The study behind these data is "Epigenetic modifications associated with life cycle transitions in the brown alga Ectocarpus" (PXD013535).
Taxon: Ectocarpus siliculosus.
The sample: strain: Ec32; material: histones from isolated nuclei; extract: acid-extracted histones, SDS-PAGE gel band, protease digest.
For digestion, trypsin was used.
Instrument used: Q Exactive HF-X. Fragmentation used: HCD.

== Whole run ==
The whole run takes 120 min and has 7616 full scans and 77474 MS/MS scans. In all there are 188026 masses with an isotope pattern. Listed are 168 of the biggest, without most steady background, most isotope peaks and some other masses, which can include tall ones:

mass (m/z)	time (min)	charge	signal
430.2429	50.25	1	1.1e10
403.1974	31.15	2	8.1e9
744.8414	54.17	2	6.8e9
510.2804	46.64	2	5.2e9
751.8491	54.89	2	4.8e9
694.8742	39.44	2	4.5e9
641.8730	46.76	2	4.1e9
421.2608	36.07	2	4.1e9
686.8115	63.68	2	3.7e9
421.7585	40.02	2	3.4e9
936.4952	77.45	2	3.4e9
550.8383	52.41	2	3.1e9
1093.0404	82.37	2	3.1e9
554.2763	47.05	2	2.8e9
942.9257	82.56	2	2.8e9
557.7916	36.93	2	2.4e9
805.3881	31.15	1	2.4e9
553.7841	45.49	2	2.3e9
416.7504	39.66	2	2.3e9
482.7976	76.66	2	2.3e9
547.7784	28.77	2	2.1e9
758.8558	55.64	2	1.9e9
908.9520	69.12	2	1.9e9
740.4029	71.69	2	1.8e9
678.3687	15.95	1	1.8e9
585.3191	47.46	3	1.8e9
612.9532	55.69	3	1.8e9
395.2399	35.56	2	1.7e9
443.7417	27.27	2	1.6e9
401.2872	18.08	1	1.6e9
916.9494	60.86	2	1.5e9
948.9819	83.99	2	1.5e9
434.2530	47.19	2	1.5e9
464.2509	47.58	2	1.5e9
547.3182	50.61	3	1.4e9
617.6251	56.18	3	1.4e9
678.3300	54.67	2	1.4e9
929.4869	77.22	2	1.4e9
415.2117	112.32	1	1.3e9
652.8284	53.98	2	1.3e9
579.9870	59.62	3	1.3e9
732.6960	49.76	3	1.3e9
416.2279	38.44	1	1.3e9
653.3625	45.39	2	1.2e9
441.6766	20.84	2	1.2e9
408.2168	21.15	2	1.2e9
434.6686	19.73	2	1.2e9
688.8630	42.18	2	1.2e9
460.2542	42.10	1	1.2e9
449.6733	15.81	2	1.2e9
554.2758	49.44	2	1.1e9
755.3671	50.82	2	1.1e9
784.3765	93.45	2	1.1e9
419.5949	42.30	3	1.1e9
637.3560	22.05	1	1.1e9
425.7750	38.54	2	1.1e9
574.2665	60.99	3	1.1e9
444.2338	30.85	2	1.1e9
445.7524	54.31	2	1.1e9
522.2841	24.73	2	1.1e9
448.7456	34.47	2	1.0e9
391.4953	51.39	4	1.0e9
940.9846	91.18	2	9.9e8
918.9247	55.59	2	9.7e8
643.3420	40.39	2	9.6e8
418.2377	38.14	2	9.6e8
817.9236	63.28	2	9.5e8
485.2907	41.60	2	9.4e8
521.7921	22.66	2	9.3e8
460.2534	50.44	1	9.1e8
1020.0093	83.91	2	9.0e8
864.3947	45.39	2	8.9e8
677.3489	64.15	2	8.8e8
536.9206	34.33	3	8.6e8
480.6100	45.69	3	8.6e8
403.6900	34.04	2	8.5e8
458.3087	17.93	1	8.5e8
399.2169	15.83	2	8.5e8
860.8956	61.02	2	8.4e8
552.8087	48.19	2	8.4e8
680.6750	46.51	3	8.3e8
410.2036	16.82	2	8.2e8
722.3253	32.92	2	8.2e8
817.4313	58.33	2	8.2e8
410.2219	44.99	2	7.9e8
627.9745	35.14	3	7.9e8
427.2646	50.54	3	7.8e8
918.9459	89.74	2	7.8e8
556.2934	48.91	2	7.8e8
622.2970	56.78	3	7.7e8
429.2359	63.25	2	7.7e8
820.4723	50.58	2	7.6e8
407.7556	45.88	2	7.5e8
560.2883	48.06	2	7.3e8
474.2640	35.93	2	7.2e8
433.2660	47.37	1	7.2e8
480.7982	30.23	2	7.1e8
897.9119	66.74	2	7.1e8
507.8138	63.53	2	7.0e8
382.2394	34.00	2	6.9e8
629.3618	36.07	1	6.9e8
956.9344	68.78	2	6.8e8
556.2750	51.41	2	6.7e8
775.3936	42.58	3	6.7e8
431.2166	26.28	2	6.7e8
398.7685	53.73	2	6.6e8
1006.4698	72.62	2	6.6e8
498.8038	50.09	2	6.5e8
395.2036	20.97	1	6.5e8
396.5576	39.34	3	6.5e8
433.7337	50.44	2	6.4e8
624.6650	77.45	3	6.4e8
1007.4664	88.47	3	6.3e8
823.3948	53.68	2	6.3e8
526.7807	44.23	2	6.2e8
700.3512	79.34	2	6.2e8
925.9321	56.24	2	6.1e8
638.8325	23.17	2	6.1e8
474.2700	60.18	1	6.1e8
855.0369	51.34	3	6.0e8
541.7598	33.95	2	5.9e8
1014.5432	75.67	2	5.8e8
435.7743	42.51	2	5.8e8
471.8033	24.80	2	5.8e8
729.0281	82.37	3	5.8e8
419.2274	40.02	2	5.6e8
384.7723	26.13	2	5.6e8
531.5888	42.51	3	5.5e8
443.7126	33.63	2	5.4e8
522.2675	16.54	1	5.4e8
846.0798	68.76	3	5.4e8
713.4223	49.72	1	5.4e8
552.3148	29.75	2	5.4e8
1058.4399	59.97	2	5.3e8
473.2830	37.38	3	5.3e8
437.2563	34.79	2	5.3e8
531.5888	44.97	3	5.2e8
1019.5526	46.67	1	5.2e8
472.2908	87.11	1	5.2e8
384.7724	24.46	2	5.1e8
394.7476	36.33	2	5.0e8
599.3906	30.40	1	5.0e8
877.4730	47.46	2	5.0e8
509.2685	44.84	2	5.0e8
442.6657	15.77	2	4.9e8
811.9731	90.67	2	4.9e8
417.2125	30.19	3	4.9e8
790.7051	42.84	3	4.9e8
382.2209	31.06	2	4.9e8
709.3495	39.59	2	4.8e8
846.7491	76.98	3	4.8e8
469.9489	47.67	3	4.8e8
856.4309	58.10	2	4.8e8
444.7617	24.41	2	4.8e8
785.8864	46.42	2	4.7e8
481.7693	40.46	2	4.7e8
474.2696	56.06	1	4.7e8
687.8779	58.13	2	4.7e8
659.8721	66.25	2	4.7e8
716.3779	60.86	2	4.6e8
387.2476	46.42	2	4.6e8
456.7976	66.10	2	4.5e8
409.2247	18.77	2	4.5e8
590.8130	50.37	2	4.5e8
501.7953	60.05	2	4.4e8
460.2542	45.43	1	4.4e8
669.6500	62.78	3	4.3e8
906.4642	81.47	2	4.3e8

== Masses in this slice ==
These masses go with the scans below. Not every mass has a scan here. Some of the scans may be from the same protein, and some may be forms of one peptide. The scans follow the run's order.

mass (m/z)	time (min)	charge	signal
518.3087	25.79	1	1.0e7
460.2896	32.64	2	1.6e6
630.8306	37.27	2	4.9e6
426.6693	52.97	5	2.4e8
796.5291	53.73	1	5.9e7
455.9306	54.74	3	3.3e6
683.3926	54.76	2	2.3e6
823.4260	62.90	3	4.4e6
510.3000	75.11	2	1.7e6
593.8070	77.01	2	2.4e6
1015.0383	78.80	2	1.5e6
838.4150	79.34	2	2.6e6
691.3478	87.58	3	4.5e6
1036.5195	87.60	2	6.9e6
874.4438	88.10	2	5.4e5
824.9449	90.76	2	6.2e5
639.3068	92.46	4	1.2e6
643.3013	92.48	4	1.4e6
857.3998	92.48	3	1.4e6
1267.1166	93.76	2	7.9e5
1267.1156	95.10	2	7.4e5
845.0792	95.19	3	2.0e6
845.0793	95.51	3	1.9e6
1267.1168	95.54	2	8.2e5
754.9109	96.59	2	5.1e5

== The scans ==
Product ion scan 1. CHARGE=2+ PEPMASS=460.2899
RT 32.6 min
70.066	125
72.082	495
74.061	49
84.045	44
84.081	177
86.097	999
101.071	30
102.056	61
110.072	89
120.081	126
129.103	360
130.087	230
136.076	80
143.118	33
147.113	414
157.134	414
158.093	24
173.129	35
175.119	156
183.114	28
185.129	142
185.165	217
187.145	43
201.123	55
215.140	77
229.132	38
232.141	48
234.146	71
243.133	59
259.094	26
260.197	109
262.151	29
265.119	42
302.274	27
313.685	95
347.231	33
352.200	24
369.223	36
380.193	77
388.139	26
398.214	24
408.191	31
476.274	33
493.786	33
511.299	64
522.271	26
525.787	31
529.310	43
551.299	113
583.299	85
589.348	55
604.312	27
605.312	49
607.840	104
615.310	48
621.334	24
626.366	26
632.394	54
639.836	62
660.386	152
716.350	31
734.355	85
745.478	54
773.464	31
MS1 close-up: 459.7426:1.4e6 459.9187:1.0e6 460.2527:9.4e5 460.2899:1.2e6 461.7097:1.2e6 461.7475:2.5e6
Peptide call: unidentified

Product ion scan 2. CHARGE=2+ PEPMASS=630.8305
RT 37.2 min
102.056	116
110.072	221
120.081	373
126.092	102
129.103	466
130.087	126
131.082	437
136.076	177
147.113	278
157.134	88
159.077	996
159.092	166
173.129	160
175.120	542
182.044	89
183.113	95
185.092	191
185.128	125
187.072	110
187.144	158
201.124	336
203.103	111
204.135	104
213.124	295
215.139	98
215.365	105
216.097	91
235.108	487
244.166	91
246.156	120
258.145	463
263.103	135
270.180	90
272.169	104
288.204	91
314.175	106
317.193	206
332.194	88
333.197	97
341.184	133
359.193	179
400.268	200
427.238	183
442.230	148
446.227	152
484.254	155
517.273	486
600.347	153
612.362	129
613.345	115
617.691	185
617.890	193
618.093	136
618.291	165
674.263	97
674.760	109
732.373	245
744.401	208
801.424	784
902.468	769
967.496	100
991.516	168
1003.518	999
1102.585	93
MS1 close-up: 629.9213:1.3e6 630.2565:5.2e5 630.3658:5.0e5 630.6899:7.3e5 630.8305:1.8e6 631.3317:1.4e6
Peptide call: SAVTTGNLAEAAR - 99%
Source protein: Golgi to ER traffic protein 4 homolog (Esi_0071_0063, D7G636)
Peak assignments:
175.12 y1 +R
246.16 y2 +A
317.19 y3 +A
517.27 y5 +AE
801.42 y8 +GNL
902.47 y9 +T
1003.52 y10 +T
1102.59 y11 +V
159.08 b2 +SA
258.15 b3 +V
359.19 b4 +T
341.18 b4-H2O
442.23 b5-H2O
131.08 a2
157.13 int(LA-CO)
173.13 int(VT-CO)
183.11 int(VT-H2O)
185.09 int(TT-H2O)
185.13 int(LA)
201.12 int(VT)
203.10 int(TT)
102.06 immonium E

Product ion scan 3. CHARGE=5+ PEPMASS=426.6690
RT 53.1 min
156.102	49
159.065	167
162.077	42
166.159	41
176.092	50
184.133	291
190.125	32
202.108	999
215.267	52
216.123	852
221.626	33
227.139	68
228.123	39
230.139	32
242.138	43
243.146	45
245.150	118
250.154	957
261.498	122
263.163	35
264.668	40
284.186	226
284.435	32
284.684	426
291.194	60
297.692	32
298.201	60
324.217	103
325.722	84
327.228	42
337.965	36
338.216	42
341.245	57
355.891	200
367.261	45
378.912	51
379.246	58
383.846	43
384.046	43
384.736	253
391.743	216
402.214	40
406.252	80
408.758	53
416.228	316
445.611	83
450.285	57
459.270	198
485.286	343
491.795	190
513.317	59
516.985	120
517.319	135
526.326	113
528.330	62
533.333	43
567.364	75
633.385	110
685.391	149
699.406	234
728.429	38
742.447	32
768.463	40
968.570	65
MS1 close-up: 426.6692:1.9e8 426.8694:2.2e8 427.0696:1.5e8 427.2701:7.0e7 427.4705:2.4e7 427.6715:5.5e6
Peptide call: no confident match

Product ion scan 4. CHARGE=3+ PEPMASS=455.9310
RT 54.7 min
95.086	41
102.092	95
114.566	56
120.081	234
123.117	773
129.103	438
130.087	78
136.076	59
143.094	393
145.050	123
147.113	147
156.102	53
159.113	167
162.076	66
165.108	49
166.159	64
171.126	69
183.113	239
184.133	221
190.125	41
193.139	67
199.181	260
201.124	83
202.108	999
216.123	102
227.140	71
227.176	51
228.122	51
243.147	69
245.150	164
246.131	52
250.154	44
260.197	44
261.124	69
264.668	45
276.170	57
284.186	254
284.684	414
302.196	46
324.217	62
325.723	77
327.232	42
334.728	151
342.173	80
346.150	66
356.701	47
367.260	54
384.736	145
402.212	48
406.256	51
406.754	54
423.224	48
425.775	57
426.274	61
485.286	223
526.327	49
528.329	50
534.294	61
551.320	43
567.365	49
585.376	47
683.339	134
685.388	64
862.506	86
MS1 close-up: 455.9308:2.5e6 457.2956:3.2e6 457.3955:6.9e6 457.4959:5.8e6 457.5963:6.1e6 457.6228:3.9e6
Peptide call: EVFKPTLQYLK - 90%
Source protein: Sugar phosphate transporter domain-containing protein (Esi_0154_0044, D7FL66)
Peak assignments:
147.11 y1 +K
260.20 y2 +L
551.32 y4 +QY
862.51 y7 +PTL
129.10 y1-H2O
130.09 y1-NH3
534.29 y4-NH3
201.12 a2
120.08 immonium F
136.08 immonium Y

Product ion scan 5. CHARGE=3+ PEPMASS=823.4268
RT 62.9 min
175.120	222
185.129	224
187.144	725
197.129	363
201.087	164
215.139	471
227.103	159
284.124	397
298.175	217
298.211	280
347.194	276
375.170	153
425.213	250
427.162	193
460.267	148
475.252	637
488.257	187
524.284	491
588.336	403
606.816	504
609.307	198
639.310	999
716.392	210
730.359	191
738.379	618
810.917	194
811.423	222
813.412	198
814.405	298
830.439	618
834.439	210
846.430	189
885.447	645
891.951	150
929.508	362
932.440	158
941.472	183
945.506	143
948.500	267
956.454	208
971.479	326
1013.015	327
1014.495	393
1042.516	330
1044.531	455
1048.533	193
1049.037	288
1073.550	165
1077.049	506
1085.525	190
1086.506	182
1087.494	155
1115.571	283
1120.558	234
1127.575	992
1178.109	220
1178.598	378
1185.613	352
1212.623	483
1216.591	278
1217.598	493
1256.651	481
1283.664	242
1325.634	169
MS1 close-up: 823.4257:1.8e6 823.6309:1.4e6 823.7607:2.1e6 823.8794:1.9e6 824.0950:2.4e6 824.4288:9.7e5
Peptide call: unidentified

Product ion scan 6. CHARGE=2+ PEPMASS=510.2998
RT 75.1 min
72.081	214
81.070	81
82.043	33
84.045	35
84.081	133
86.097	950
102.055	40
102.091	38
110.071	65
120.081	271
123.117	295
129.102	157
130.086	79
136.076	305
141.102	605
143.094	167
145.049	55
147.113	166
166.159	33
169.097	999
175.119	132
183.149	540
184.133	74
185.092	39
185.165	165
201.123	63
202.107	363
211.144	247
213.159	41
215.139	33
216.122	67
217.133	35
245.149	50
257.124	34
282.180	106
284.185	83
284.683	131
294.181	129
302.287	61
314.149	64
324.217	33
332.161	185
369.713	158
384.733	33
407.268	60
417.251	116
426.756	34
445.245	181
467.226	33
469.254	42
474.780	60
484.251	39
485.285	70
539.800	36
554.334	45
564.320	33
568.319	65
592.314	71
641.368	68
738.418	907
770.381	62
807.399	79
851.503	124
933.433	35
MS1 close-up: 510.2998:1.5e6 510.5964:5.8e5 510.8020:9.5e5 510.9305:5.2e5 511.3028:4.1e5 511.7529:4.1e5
Peptide call: APLPSFLFK - 99%
Source protein: Sugar phosphate transporter domain-containing protein (Esi_0154_0044, D7FL66)
Peak assignments:
147.11 y1 +K
294.18 y2 +F
407.27 y3 +L
554.33 y4 +F
641.37 y5 +S
738.42 y6 +P
369.71 y6 2+
851.50 y7 +L
474.78 y8 2+ +P
169.10 b2 +AP
282.18 b3 +L
129.10 y1-H2O
130.09 y1-NH3
417.25 y7-H2O 2+
141.10 a2
183.15 int(PL-CO)
185.09 int(PS)
211.14 int(PL)
314.15 int(PSF-H2O)
332.16 int(PSF)
445.25 int(LPSF)
592.31 int(PSFLF)
84.08 immonium K-NH3
86.10 immonium L/I
120.08 immonium F
Another precursor seems to contribute: QAGQVLYSDVFFR, charge 3, m/z 510.60; its peaks: y1 175.12, b3 257.12, y3 469.25, b5 484.25, y6 770.38

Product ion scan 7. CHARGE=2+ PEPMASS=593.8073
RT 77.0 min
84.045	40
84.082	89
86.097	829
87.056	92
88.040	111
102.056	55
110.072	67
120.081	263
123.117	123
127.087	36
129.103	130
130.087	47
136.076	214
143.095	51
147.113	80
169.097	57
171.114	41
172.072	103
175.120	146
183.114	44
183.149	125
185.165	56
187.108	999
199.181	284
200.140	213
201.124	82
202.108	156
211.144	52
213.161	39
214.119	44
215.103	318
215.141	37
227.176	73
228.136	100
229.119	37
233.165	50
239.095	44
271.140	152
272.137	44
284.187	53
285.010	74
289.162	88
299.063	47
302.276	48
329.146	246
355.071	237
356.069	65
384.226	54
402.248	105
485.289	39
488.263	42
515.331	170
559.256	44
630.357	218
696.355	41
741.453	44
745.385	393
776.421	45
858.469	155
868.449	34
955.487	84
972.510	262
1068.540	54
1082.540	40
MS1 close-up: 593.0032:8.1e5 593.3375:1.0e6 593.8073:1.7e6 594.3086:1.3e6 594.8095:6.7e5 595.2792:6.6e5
Peptide call: DVNLDDLLNR - 99%
Source protein: Golgi to ER traffic protein 4 homolog (Esi_0071_0063, D7G636)
Peak assignments:
175.12 y1 +R
289.16 y2 +N
402.25 y3 +L
515.33 y4 +L
630.36 y5 +D
745.39 y6 +D
858.47 y7 +L
972.51 y8 +N
215.10 b2 +DV
329.15 b3 +N
272.14 y2-NH3
955.49 y8-NH3
88.04 a1
187.11 a2
199.18 int(LL-CO)
200.14 int(NL-CO)
201.12 int(LD-CO)
214.12 int(VN)
227.18 int(LL)
228.14 int(NL)
229.12 int(LD)
86.10 immonium L/I
87.06 immonium N

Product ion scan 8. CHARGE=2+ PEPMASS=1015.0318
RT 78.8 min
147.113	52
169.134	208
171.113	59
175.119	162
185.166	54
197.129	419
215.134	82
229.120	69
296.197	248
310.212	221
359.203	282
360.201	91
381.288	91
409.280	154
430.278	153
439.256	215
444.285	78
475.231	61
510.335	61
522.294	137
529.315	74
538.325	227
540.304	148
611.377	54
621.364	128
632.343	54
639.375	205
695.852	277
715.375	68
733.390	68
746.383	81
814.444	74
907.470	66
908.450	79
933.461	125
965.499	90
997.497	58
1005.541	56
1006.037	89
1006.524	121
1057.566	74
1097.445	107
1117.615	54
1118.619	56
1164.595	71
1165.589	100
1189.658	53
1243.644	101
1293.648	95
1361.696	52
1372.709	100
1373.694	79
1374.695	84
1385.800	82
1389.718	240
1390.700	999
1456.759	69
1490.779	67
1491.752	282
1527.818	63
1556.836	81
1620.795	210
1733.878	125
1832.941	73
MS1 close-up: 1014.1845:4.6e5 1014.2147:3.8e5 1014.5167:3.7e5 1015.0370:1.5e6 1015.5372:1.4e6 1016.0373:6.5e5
Peptide call: AVLM[Oxidation]AANVEEETILGLPSR - 80% / something unlisted - 20%
Source protein: tRNA-binding domain-containing protein (Esi_0092_0047, D7G8W1), if the peptide is right
Peak assignments:
175.12 y1 +R
359.20 y3 +PS
529.32 y5 +GL
1243.64 y11
1456.76 y13 +NV
1527.82 y14 +A
171.11 b2 +AV
1006.04 precursor-H2O 2+
1006.52 precursor-NH3 2+

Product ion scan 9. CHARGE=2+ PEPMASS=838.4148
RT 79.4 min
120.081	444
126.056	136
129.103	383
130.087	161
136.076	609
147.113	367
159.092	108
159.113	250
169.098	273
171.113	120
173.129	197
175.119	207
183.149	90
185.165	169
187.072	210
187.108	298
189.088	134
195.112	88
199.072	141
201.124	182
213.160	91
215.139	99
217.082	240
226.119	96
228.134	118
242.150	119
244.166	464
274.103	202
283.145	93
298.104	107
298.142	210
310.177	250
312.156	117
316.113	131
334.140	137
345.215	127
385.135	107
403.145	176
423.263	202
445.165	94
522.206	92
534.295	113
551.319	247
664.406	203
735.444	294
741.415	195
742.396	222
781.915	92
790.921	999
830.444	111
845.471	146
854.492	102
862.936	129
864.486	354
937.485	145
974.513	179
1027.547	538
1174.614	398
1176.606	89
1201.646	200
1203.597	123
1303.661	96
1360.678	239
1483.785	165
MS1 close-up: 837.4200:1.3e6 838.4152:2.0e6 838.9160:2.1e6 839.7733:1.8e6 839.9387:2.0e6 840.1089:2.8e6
Peptide call: VSEGEFYEALQLYK - 99%
Source protein: Golgi to ER traffic protein 4 homolog (Esi_0071_0063, D7G636)
Peak assignments:
147.11 y1 +K
310.18 y2 +Y
423.26 y3 +L
551.32 y4 +Q
664.41 y5 +L
735.44 y6 +A
864.49 y7 +E
1027.55 y8 +Y
1174.61 y9 +F
1303.66 y10 +E
1360.68 y11 +G
187.11 b2 +VS
129.10 y1-H2O
130.09 y1-NH3
534.30 y4-NH3
169.10 b2-H2O
298.14 b3-H2O
159.11 a2
187.07 int(EG)
189.09 int(SE-CO)
199.07 int(SE-H2O)
217.08 int(SE)
242.15 int(LQ)
274.10 int(SEG)
298.10 int(EGE-H2O)
316.11 int(EGE)
334.14 int(GEF)
403.15 int(SEGE)
120.08 immonium F
136.08 immonium Y

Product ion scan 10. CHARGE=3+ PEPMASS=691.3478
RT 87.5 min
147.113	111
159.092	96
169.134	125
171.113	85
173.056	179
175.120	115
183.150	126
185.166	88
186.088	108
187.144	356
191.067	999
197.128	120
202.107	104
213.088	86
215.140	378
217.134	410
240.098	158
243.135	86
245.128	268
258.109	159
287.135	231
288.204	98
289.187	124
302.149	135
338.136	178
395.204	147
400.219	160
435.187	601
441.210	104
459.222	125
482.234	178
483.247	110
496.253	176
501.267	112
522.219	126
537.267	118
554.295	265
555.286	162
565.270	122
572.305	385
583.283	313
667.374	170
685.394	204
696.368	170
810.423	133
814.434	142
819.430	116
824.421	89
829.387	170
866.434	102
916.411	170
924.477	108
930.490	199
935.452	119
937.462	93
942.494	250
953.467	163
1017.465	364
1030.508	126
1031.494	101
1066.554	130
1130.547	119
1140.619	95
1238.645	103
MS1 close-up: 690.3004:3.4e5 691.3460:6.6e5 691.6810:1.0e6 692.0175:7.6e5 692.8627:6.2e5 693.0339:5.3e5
Peptide call: LTGQTAIEQLTSGHLSPFGD - 99%
Source protein: Light harvesting complex protein (LHCP29, D7FPU8)
Peak assignments:
191.07 y2 +GD
338.14 y3 +F
435.19 y4 +P
522.22 y5 +S
829.39 y8 +GHL
916.41 y9 +S
1017.47 y10 +T
1130.55 y11 +L
215.14 b2 +LT
400.22 b4 +GQ
501.27 b5 +T
572.31 b6 +A
685.39 b7 +I
814.43 b8 +E
942.49 b9 +Q
819.43 b16 2+
173.06 y2-H2O
197.13 b2-H2O
554.30 b6-H2O
667.37 b7-H2O
924.48 b9-H2O
810.42 b16-H2O 2+
187.14 a2
186.09 int(GQ)
217.13 int(PF-CO)
240.10 int(EQ-H2O)
243.14 int(IE)
245.13 int(PF)
258.11 int(EQ)
287.14 int(TGQ)
302.15 int(PFG)
395.20 int(SGHL)

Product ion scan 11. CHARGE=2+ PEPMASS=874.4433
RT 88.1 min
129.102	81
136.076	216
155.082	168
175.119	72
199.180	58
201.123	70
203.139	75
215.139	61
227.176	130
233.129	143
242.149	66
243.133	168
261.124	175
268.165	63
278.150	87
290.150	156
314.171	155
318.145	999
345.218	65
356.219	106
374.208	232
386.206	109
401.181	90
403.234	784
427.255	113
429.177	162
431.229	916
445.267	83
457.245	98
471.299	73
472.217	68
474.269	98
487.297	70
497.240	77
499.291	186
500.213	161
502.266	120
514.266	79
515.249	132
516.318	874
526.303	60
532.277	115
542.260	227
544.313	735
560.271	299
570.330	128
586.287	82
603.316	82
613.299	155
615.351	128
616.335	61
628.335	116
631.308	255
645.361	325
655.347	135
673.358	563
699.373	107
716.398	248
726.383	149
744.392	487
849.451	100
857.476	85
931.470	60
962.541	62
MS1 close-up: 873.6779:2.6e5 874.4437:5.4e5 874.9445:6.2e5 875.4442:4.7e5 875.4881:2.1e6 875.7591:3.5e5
Peptide call: LDDAEELLTAGAIAMSK - 60% / something unlisted - 40%
Source protein: Golgi to ER traffic protein 4 homolog (Esi_0071_0063, D7G636), if the peptide is right
Peak assignments:
849.45 y9
962.54 y10 +L
129.10 y1-H2O
532.28 y5-NH3
603.32 y6-NH3
201.12 a2

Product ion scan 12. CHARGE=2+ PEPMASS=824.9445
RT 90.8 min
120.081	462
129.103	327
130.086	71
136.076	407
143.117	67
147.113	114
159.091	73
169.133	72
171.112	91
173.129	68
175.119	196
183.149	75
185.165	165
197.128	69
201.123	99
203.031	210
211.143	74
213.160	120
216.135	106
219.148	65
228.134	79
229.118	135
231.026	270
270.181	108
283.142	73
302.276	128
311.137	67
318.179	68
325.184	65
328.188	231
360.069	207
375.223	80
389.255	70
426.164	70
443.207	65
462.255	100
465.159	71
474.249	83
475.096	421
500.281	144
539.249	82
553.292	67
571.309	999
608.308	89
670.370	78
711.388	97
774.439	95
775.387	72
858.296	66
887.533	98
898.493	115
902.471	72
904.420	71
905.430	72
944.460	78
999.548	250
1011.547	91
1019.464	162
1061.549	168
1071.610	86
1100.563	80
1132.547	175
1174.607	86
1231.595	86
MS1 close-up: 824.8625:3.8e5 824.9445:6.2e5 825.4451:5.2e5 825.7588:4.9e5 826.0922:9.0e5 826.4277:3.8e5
Peptide call: VLDFYIDLVPPETK - 90%
Source protein: Sugar phosphate transporter domain-containing protein (Esi_0154_0044, D7FL66)
Peak assignments:
147.11 y1 +K
571.31 y5
670.37 y6 +V
898.49 y8 +DL
213.16 b2 +VL
328.19 b3 +D
129.10 y1-H2O
130.09 y1-NH3
553.29 y5-H2O
185.17 a2
426.16 int(DFY)
539.25 int(LDFY)
120.08 immonium F
136.08 immonium Y

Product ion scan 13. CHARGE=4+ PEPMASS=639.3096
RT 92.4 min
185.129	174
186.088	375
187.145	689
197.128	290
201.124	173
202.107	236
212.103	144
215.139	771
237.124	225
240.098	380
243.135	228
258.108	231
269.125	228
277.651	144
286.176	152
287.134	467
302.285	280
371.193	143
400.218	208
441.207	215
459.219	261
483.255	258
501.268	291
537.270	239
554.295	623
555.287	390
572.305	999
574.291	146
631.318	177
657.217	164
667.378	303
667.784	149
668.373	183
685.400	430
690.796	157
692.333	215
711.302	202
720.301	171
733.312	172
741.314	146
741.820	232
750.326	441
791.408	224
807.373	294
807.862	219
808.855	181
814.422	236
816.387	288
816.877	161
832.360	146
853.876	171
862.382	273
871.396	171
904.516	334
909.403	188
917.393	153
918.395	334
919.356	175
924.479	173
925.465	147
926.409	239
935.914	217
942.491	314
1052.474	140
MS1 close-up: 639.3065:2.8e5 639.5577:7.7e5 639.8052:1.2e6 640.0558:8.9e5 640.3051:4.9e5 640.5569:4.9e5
Peptide call: LTGQTAIEQLTSGHLSPFGDGQGAF, carrying a sodium ion in place of a proton (+21.982 Da) at an undetermined site - 40% / something unlisted - 60%
Source protein: Light harvesting complex protein (LHCP29, D7FPU8), if the peptide is right
Peak assignments:
237.12 y2 +AF
917.39 y9
750.33 y15 2+
215.14 b2 +LT
400.22 b4 +GQ
501.27 b5 +T
572.31 b6 +A
685.40 b7 +I
814.42 b8 +E
942.49 b9 +Q
690.80 y14-H2O 2+
741.31 y15-H2O 2+
741.82 y15-NH3 2+
862.38 y17-NH3 2+
926.41 y18-H2O 2+
197.13 b2-H2O
483.26 b5-H2O
554.30 b6-H2O
555.29 b6-NH3
667.38 b7-H2O
668.37 b7-NH3
924.48 b9-H2O
925.47 b9-NH3
187.15 a2
185.13 int(AI)
186.09 int(GQ)
201.12 int(LS)
240.10 int(EQ-H2O)
243.14 int(IE)
258.11 int(EQ)
269.13 int(TGQ-H2O)
286.18 int(TAI)
287.13 int(TGQ)
371.19 int(IEQ)

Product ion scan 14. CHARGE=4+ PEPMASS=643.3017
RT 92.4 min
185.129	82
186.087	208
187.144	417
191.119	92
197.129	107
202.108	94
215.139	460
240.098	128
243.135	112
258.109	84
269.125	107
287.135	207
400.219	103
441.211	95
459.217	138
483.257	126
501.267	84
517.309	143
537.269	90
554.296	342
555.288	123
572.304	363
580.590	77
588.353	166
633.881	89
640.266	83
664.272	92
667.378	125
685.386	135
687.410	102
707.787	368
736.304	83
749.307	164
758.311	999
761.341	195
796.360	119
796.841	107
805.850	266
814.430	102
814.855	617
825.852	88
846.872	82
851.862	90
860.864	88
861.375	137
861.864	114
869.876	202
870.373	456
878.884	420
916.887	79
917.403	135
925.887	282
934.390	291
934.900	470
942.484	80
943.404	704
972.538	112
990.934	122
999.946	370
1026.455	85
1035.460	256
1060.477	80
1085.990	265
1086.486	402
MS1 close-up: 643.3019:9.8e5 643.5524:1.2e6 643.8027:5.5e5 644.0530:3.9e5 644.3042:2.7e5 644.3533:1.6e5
Peptide call: LTGQTAIEQLTSGHLSPFGDGQGAF + a calcium ion in place of two protons (+37.947 Da) (site open) - 40% / something unlisted - 60%
Source protein: Light harvesting complex protein (LHCP29, D7FPU8), if the peptide is right
Peak assignments:
664.27 y13 2+
707.79 y14 2+ +S
758.31 y15 2+ +T
814.86 y16 2+ +L
878.88 y17 2+ +Q
943.40 y18 2+ +E
999.95 y19 2+ +I
1035.46 y20 2+ +A
1085.99 y21 2+ +T
215.14 b2 +LT
400.22 b4 +GQ
501.27 b5 +T
572.30 b6 +A
685.39 b7 +I
814.43 b8 +E
942.48 b9 +Q
749.31 y15-H2O 2+
805.85 y16-H2O 2+
869.88 y17-H2O 2+
870.37 y17-NH3 2+
934.39 y18-H2O 2+
934.90 y18-NH3 2+
990.93 y19-H2O 2+
1026.46 y20-H2O 2+
197.13 b2-H2O
483.26 b5-H2O
554.30 b6-H2O
667.38 b7-H2O
187.14 a2
185.13 int(AI)
186.09 int(GQ)
240.10 int(EQ-H2O)
243.14 int(IE)
258.11 int(EQ)
269.13 int(TGQ-H2O)
287.14 int(TGQ)
1086.49 y21 2+ 13C

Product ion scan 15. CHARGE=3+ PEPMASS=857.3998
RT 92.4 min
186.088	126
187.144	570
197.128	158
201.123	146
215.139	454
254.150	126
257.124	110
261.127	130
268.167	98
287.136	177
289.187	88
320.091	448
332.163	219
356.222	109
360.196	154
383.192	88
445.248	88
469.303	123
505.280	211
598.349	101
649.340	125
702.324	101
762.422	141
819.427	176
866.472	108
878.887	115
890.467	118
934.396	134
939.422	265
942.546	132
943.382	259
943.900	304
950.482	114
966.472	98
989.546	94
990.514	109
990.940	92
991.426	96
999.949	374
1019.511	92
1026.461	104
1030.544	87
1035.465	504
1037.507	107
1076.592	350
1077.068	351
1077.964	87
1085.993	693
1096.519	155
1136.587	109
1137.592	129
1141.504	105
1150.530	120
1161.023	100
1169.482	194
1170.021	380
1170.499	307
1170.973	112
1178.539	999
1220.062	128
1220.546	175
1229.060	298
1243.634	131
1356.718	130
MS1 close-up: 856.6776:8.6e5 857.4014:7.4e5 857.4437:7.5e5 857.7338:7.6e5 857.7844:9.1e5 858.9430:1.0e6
Peptide call: LTGQTAIEQLTSGHLSPFGDGQGAF with a calcium ion in place of two protons (+37.947 Da); the site is not settled - 40% / something unlisted - 60%
Source protein: Light harvesting complex protein (LHCP29, D7FPU8), if the peptide is right
Peak assignments:
878.89 y17 2+
999.95 y19 2+ +IE
1035.47 y20 2+ +A
1085.99 y21 2+ +T
1178.54 y23 2+ +GQ
1229.06 y24 2+ +T
215.14 b2 +LT
1243.63 b12
819.43 b16 2+
934.40 y18-H2O 2+
990.94 y19-H2O 2+
991.43 y19-NH3 2+
1026.46 y20-H2O 2+
1141.50 y22-NH3 2+
1170.02 y23-NH3 2+
1220.06 y24-H2O 2+
1220.55 y24-NH3 2+
197.13 b2-H2O
254.15 b3-H2O
383.19 b4-NH3
187.14 a2
186.09 int(GQ)
201.12 int(LS)
257.12 int(QGA)
287.14 int(TGQ)
332.16 int(SPF)
445.25 int(LSPF)

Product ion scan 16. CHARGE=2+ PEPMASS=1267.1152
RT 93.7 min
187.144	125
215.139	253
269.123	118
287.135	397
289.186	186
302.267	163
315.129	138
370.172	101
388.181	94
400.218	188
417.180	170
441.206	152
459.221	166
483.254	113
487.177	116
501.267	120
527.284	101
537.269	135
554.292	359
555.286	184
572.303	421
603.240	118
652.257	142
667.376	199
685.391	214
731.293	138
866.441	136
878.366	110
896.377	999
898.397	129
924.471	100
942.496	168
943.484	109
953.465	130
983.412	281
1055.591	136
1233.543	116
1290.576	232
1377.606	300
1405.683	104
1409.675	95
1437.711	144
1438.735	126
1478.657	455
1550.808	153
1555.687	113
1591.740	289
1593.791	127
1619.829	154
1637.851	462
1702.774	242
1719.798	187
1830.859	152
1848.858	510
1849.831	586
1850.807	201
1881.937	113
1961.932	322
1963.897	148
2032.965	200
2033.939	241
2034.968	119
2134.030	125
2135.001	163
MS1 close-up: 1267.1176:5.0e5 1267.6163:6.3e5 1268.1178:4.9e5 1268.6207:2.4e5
Compared with scan 10, this peptide measures about 461.19 Da heavier. Shared peaks include that scan's b2, b4, b5, b6, b7 and b9. Shifted by that mass: that scan's y2 to 652.26 (y7 here), y4 to 896.38 (y9 here), y5 to 983.41 (y10 here), y8 to 1290.58 (y13 here), y9 to 1377.61 (y14 here).
Peptide call: LTGQTAIEQLTSGHLSPFGDGQ[Deamidated]GAF - 90%
Source protein: Light harvesting complex protein (LHCP29, D7FPU8)
Peak assignments:
652.26 y7
896.38 y9 +PF
983.41 y10 +S
1233.54 y12 +HL
1290.58 y13 +G
1377.61 y14 +S
1478.66 y15 +T
1591.74 y16 +L
1719.80 y17 +Q
1848.86 y18 +E
1961.93 y19 +I
2032.97 y20 +A
2134.03 y21 +T
215.14 b2 +LT
400.22 b4 +GQ
501.27 b5 +T
572.30 b6 +A
685.39 b7 +I
942.50 b9 +EQ
1550.81 b15
1637.85 b16 +S
878.37 y9-H2O
1702.77 y17-NH3
483.25 b5-H2O
554.29 b6-H2O
555.29 b6-NH3
667.38 b7-H2O
924.47 b9-H2O
1619.83 b16-H2O
187.14 a2
269.12 int(TGQ-H2O)
287.14 int(TGQ)
315.13 int(GQ[Deamidated]GA)
388.18 int(TGQT)
417.18 int(PFGD)
603.24 int(PFGDGQ[Deamidated])

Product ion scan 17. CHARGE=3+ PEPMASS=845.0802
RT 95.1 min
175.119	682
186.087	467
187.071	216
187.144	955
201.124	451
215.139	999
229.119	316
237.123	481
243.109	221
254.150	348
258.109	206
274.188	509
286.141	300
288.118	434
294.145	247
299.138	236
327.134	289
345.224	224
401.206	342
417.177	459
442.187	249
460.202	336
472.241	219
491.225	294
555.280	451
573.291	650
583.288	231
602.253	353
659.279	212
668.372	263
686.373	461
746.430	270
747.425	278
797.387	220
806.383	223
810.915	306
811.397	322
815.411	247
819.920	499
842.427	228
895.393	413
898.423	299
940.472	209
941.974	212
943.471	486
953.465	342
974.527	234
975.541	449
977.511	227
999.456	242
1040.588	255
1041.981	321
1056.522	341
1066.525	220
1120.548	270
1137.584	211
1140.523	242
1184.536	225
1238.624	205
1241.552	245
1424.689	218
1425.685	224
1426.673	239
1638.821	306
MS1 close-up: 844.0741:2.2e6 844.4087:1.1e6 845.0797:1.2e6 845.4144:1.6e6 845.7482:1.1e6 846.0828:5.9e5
Peptide call: LTGQ[Deamidated]TAIEQLTSGHLSPFGDGQGAF - 90%
Source protein: Light harvesting complex protein (LHCP29, D7FPU8)
Peak assignments:
237.12 y2 +AF
294.15 y3 +G
895.39 y9
215.14 b2 +LT
401.21 b4 +GQ[Deamidated]
573.29 b6 +TA
686.37 b7 +I
815.41 b8 +E
943.47 b9 +Q
1638.82 b16
819.92 b16 2+
941.97 b18 2+ +PF
1056.52 b21 2+ +GDG
1120.55 b22 2+ +Q
254.15 b3-H2O
555.28 b6-H2O
668.37 b7-H2O
810.92 b16-H2O 2+
811.40 b16-NH3 2+
1140.52 b23-NH3 2+
187.14 a2
186.09 int(GQ)
187.07 int(GQ[Deamidated])
201.12 int(LS)
243.11 int(GQG)
258.11 int(EQ)
288.12 int(TGQ[Deamidated])
417.18 int(PFGD)
472.24 int(EQLT)
602.25 int(PFGDGQ)

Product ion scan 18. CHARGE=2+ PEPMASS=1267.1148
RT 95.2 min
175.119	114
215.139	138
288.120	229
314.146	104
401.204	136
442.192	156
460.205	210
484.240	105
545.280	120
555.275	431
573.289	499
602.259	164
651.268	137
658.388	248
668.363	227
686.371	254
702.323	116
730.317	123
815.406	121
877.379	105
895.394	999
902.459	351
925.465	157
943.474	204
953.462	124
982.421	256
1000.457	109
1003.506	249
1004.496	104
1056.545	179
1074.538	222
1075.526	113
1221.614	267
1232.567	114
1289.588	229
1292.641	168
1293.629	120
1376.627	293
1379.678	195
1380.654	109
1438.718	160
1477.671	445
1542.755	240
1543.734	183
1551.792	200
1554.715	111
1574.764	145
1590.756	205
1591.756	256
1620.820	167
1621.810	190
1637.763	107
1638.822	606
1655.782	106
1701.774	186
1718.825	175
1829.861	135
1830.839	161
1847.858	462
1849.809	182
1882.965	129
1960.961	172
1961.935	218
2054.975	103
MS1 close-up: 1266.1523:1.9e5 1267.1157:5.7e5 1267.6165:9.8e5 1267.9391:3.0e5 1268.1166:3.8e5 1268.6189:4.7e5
The same neutral mass as scan 17, at another charge and at about the same time. Recurring here: that scan's b2, b4, b6, b7, b8, b9, b16 and y9.
Peptide call: LTGQ[Deamidated]TAIEQLTSGHLSPFGDGQGAF - 95%
Source protein: Light harvesting complex protein (LHCP29, D7FPU8)
Peak assignments:
651.27 y7
895.39 y9 +PF
982.42 y10 +S
1232.57 y12 +HL
1289.59 y13 +G
1376.63 y14 +S
1477.67 y15 +T
1590.76 y16 +L
1718.83 y17 +Q
1847.86 y18 +E
1960.96 y19 +I
215.14 b2 +LT
401.20 b4 +GQ[Deamidated]
573.29 b6 +TA
686.37 b7 +I
815.41 b8 +E
943.47 b9 +Q
1056.55 b10 +L
1438.72 b14
1551.79 b15 +L
1638.82 b16 +S
1882.97 b18 +PF
2054.98 b20 +GD
877.38 y9-H2O
1701.77 y17-NH3
1829.86 y18-H2O
1830.84 y18-NH3
484.24 b5-H2O
555.28 b6-H2O
668.36 b7-H2O
925.47 b9-H2O
1620.82 b16-H2O
1621.81 b16-NH3
288.12 int(TGQ[Deamidated])
314.15 int(GQGA)
602.26 int(PFGDGQ)
1591.76 y16 13C

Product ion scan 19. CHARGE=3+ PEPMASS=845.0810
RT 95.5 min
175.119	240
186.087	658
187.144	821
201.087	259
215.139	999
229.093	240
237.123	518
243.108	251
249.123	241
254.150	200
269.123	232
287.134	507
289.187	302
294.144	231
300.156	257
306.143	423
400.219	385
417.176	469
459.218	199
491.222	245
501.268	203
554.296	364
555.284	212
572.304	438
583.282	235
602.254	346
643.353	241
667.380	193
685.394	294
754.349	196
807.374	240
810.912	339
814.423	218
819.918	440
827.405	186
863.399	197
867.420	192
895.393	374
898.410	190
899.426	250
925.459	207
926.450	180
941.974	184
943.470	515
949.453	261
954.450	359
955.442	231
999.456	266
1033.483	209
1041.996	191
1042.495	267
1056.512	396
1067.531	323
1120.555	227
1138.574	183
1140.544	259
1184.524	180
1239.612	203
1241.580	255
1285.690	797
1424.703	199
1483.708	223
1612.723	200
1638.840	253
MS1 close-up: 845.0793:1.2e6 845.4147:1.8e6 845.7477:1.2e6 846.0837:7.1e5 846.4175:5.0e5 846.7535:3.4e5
Same precursor as scan 17 and at about the same time. A modification may sit on another residue here, which would move the fragments between the two sites. The peaks in common include that scan's b16, b16 2+, b18 2+, b21 2+, b22 2+, y2, y3 and y9.
Peptide call: LTGQTAIEQ[Deamidated]LTSGHLSPFGDGQGAF - 98%
Source protein: Light harvesting complex protein (LHCP29, D7FPU8)
Peak assignments:
237.12 y2 +AF
294.14 y3 +G
895.39 y9
215.14 b2 +LT
400.22 b4 +GQ
501.27 b5 +T
572.30 b6 +A
685.39 b7 +I
814.42 b8 +E
943.47 b9 +Q[Deamidated]
1638.84 b16
819.92 b16 2+
941.97 b18 2+ +PF
1056.51 b21 2+ +GDG
1120.56 b22 2+ +Q
254.15 b3-H2O
554.30 b6-H2O
667.38 b7-H2O
925.46 b9-H2O
926.45 b9-NH3
810.91 b16-H2O 2+
1140.54 b23-NH3 2+
187.14 a2
186.09 int(GQ)
243.11 int(GQG)
269.12 int(TGQ-H2O)
287.13 int(TGQ)
417.18 int(PFGD)
602.25 int(PFGDGQ)

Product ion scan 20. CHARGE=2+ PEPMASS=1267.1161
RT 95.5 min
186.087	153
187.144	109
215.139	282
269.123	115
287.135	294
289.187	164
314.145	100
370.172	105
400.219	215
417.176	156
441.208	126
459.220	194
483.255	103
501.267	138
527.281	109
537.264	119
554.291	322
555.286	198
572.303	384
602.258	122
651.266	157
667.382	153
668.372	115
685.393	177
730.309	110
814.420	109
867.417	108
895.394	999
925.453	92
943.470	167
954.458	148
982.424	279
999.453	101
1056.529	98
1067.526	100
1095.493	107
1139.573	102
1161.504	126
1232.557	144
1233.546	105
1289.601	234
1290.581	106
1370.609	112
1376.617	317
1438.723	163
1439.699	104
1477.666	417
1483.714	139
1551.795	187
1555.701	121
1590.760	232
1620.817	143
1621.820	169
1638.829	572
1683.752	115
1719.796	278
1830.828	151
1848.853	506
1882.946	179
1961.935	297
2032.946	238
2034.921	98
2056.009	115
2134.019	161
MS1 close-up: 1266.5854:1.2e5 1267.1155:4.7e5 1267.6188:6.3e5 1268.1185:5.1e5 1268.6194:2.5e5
Same neutral mass as scan 17, in a different charge state and at about the same time. A modification may sit on another residue here, which would move the fragments between the two sites. Shared peaks include scan 17's b2, b9, b16, b21 2+ and y9.
Peptide call: LTGQTAIEQ[Deamidated]LTSGHLSPFGDGQGAF - 99%
Source protein: Light harvesting complex protein (LHCP29, D7FPU8)
Peak assignments:
651.27 y7
895.39 y9 +PF
982.42 y10 +S
1095.49 y11 +L
1232.56 y12 +H
1289.60 y13 +G
1376.62 y14 +S
1477.67 y15 +T
1590.76 y16 +L
1719.80 y17 +Q[Deamidated]
1848.85 y18 +E
1961.94 y19 +I
2032.95 y20 +A
2134.02 y21 +T
1067.53 y21 2+
215.14 b2 +LT
400.22 b4 +GQ
501.27 b5 +T
572.30 b6 +A
685.39 b7 +I
814.42 b8 +E
943.47 b9 +Q[Deamidated]
1438.72 b14
1551.80 b15 +L
1638.83 b16 +S
1882.95 b18 +PF
1056.53 b21 2+ +GDG
1830.83 y18-H2O
483.26 b5-H2O
554.29 b6-H2O
555.29 b6-NH3
667.38 b7-H2O
668.37 b7-NH3
925.45 b9-H2O
1139.57 b11-H2O
1620.82 b16-H2O
1621.82 b16-NH3
187.14 a2
186.09 int(GQ)
269.12 int(TGQ-H2O)
287.14 int(TGQ)
314.15 int(GQGA)
417.18 int(PFGD)
602.26 int(PFGDGQ)

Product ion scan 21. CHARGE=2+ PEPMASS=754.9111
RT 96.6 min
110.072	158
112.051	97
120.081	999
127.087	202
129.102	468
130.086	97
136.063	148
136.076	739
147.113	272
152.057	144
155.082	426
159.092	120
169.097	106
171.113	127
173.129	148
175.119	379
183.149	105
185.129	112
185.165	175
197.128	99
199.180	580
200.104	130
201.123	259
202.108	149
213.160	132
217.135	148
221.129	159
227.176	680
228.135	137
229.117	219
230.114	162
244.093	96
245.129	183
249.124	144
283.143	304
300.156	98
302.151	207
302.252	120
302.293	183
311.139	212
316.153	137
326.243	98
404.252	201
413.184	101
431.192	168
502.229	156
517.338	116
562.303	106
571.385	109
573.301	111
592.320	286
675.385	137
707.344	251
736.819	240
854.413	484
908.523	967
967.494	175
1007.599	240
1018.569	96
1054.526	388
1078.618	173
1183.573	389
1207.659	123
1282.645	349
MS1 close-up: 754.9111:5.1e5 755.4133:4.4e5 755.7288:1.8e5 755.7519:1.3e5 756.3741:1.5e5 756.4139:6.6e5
Peptide call: ILVESLFDAFGAAR - 99%
Source protein: ubiquitinyl hydrolase 1 (Esi_0062_0080, D8LR49)
Peak assignments:
175.12 y1 +R
592.32 y6
707.34 y7 +D
854.41 y8 +F
967.49 y9 +L
1054.53 y10 +S
1183.57 y11 +E
1282.65 y12 +V
227.18 b2 +IL
326.24 b3 +V
199.18 a2
200.10 int(GAA)
120.08 immonium F

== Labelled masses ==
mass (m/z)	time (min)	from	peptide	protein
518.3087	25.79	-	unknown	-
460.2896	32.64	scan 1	unknown	-
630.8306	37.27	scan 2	SAVTTGNLAEAAR	Golgi to ER traffic protein 4 homolog (D7G636)
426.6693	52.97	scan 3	unknown	-
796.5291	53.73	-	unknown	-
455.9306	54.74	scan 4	EVFKPTLQYLK	Sugar phosphate transporter domain-containing protein (D7FL66)
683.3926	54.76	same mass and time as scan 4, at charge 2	EVFKPTLQYLK	Sugar phosphate transporter domain-containing protein (D7FL66)
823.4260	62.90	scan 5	unknown	-
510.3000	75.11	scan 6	APLPSFLFK	Sugar phosphate transporter domain-containing protein (D7FL66)
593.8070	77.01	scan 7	DVNLDDLLNR	Golgi to ER traffic protein 4 homolog (D7G636)
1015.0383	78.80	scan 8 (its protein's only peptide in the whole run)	AVLM[Oxidation]AANVEEETILGLPSR (uncertain)	tRNA-binding domain-containing protein (D7G8W1), if the peptide is right (rests on one peptide)
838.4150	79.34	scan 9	VSEGEFYEALQLYK	Golgi to ER traffic protein 4 homolog (D7G636)
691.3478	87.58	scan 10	LTGQTAIEQLTSGHLSPFGD	LHCP29
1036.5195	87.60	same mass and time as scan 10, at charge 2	LTGQTAIEQLTSGHLSPFGD	LHCP29
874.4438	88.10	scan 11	LDDAEELLTAGAIAMSK (uncertain)	Golgi to ER traffic protein 4 homolog (D7G636), if the peptide is right
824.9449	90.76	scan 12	VLDFYIDLVPPETK	Sugar phosphate transporter domain-containing protein (D7FL66)
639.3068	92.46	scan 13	LTGQTAIEQLTSGHLSPFGDGQGAF and a sodium ion in place of a proton (+21.982 Da), position not fixed by the fragments (only a guess)	LHCP29, if the peptide is right
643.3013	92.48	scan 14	LTGQTAIEQLTSGHLSPFGDGQGAF with a calcium ion in place of two protons (+37.947 Da) (unlocalised) (only a guess)	LHCP29, if the peptide is right
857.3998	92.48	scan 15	LTGQTAIEQLTSGHLSPFGDGQGAF + a calcium ion in place of two protons (+37.947 Da) (site open) (only a guess)	LHCP29, if the peptide is right
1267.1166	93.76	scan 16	LTGQTAIEQLTSGHLSPFGDGQ[Deamidated]GAF	LHCP29
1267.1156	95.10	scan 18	LTGQ[Deamidated]TAIEQLTSGHLSPFGDGQGAF	LHCP29
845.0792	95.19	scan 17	LTGQ[Deamidated]TAIEQLTSGHLSPFGDGQGAF	LHCP29
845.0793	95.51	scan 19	LTGQTAIEQ[Deamidated]LTSGHLSPFGDGQGAF	LHCP29
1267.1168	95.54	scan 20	LTGQTAIEQ[Deamidated]LTSGHLSPFGDGQGAF	LHCP29
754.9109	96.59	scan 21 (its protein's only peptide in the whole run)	ILVESLFDAFGAAR	ubiquitinyl hydrolase 1 (D8LR49) (rests on one peptide)

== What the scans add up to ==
- Scans 2, 7 and 9: 3 peptides of Golgi to ER traffic protein 4 homolog (Esi_0071_0063, D7G636). These scans cover residues 22-35, 138-150 and 275-284 of its 311 residues. Scan 11 may belong here too.
- Scans 4, 6 and 12: 3 peptides of Sugar phosphate transporter domain-containing protein (Esi_0154_0044, D7FL66). These scans cover residues 116-126, 223-236 and 248-256 of its 704 residues.
- Scans 10, 16, 17, 18, 19 and 20: 2 peptides of Light harvesting complex protein (LHCP29, D7FPU8). These scans cover residues 192-216 of its 216 residues. Scans 13, 14 and 15 may belong here too.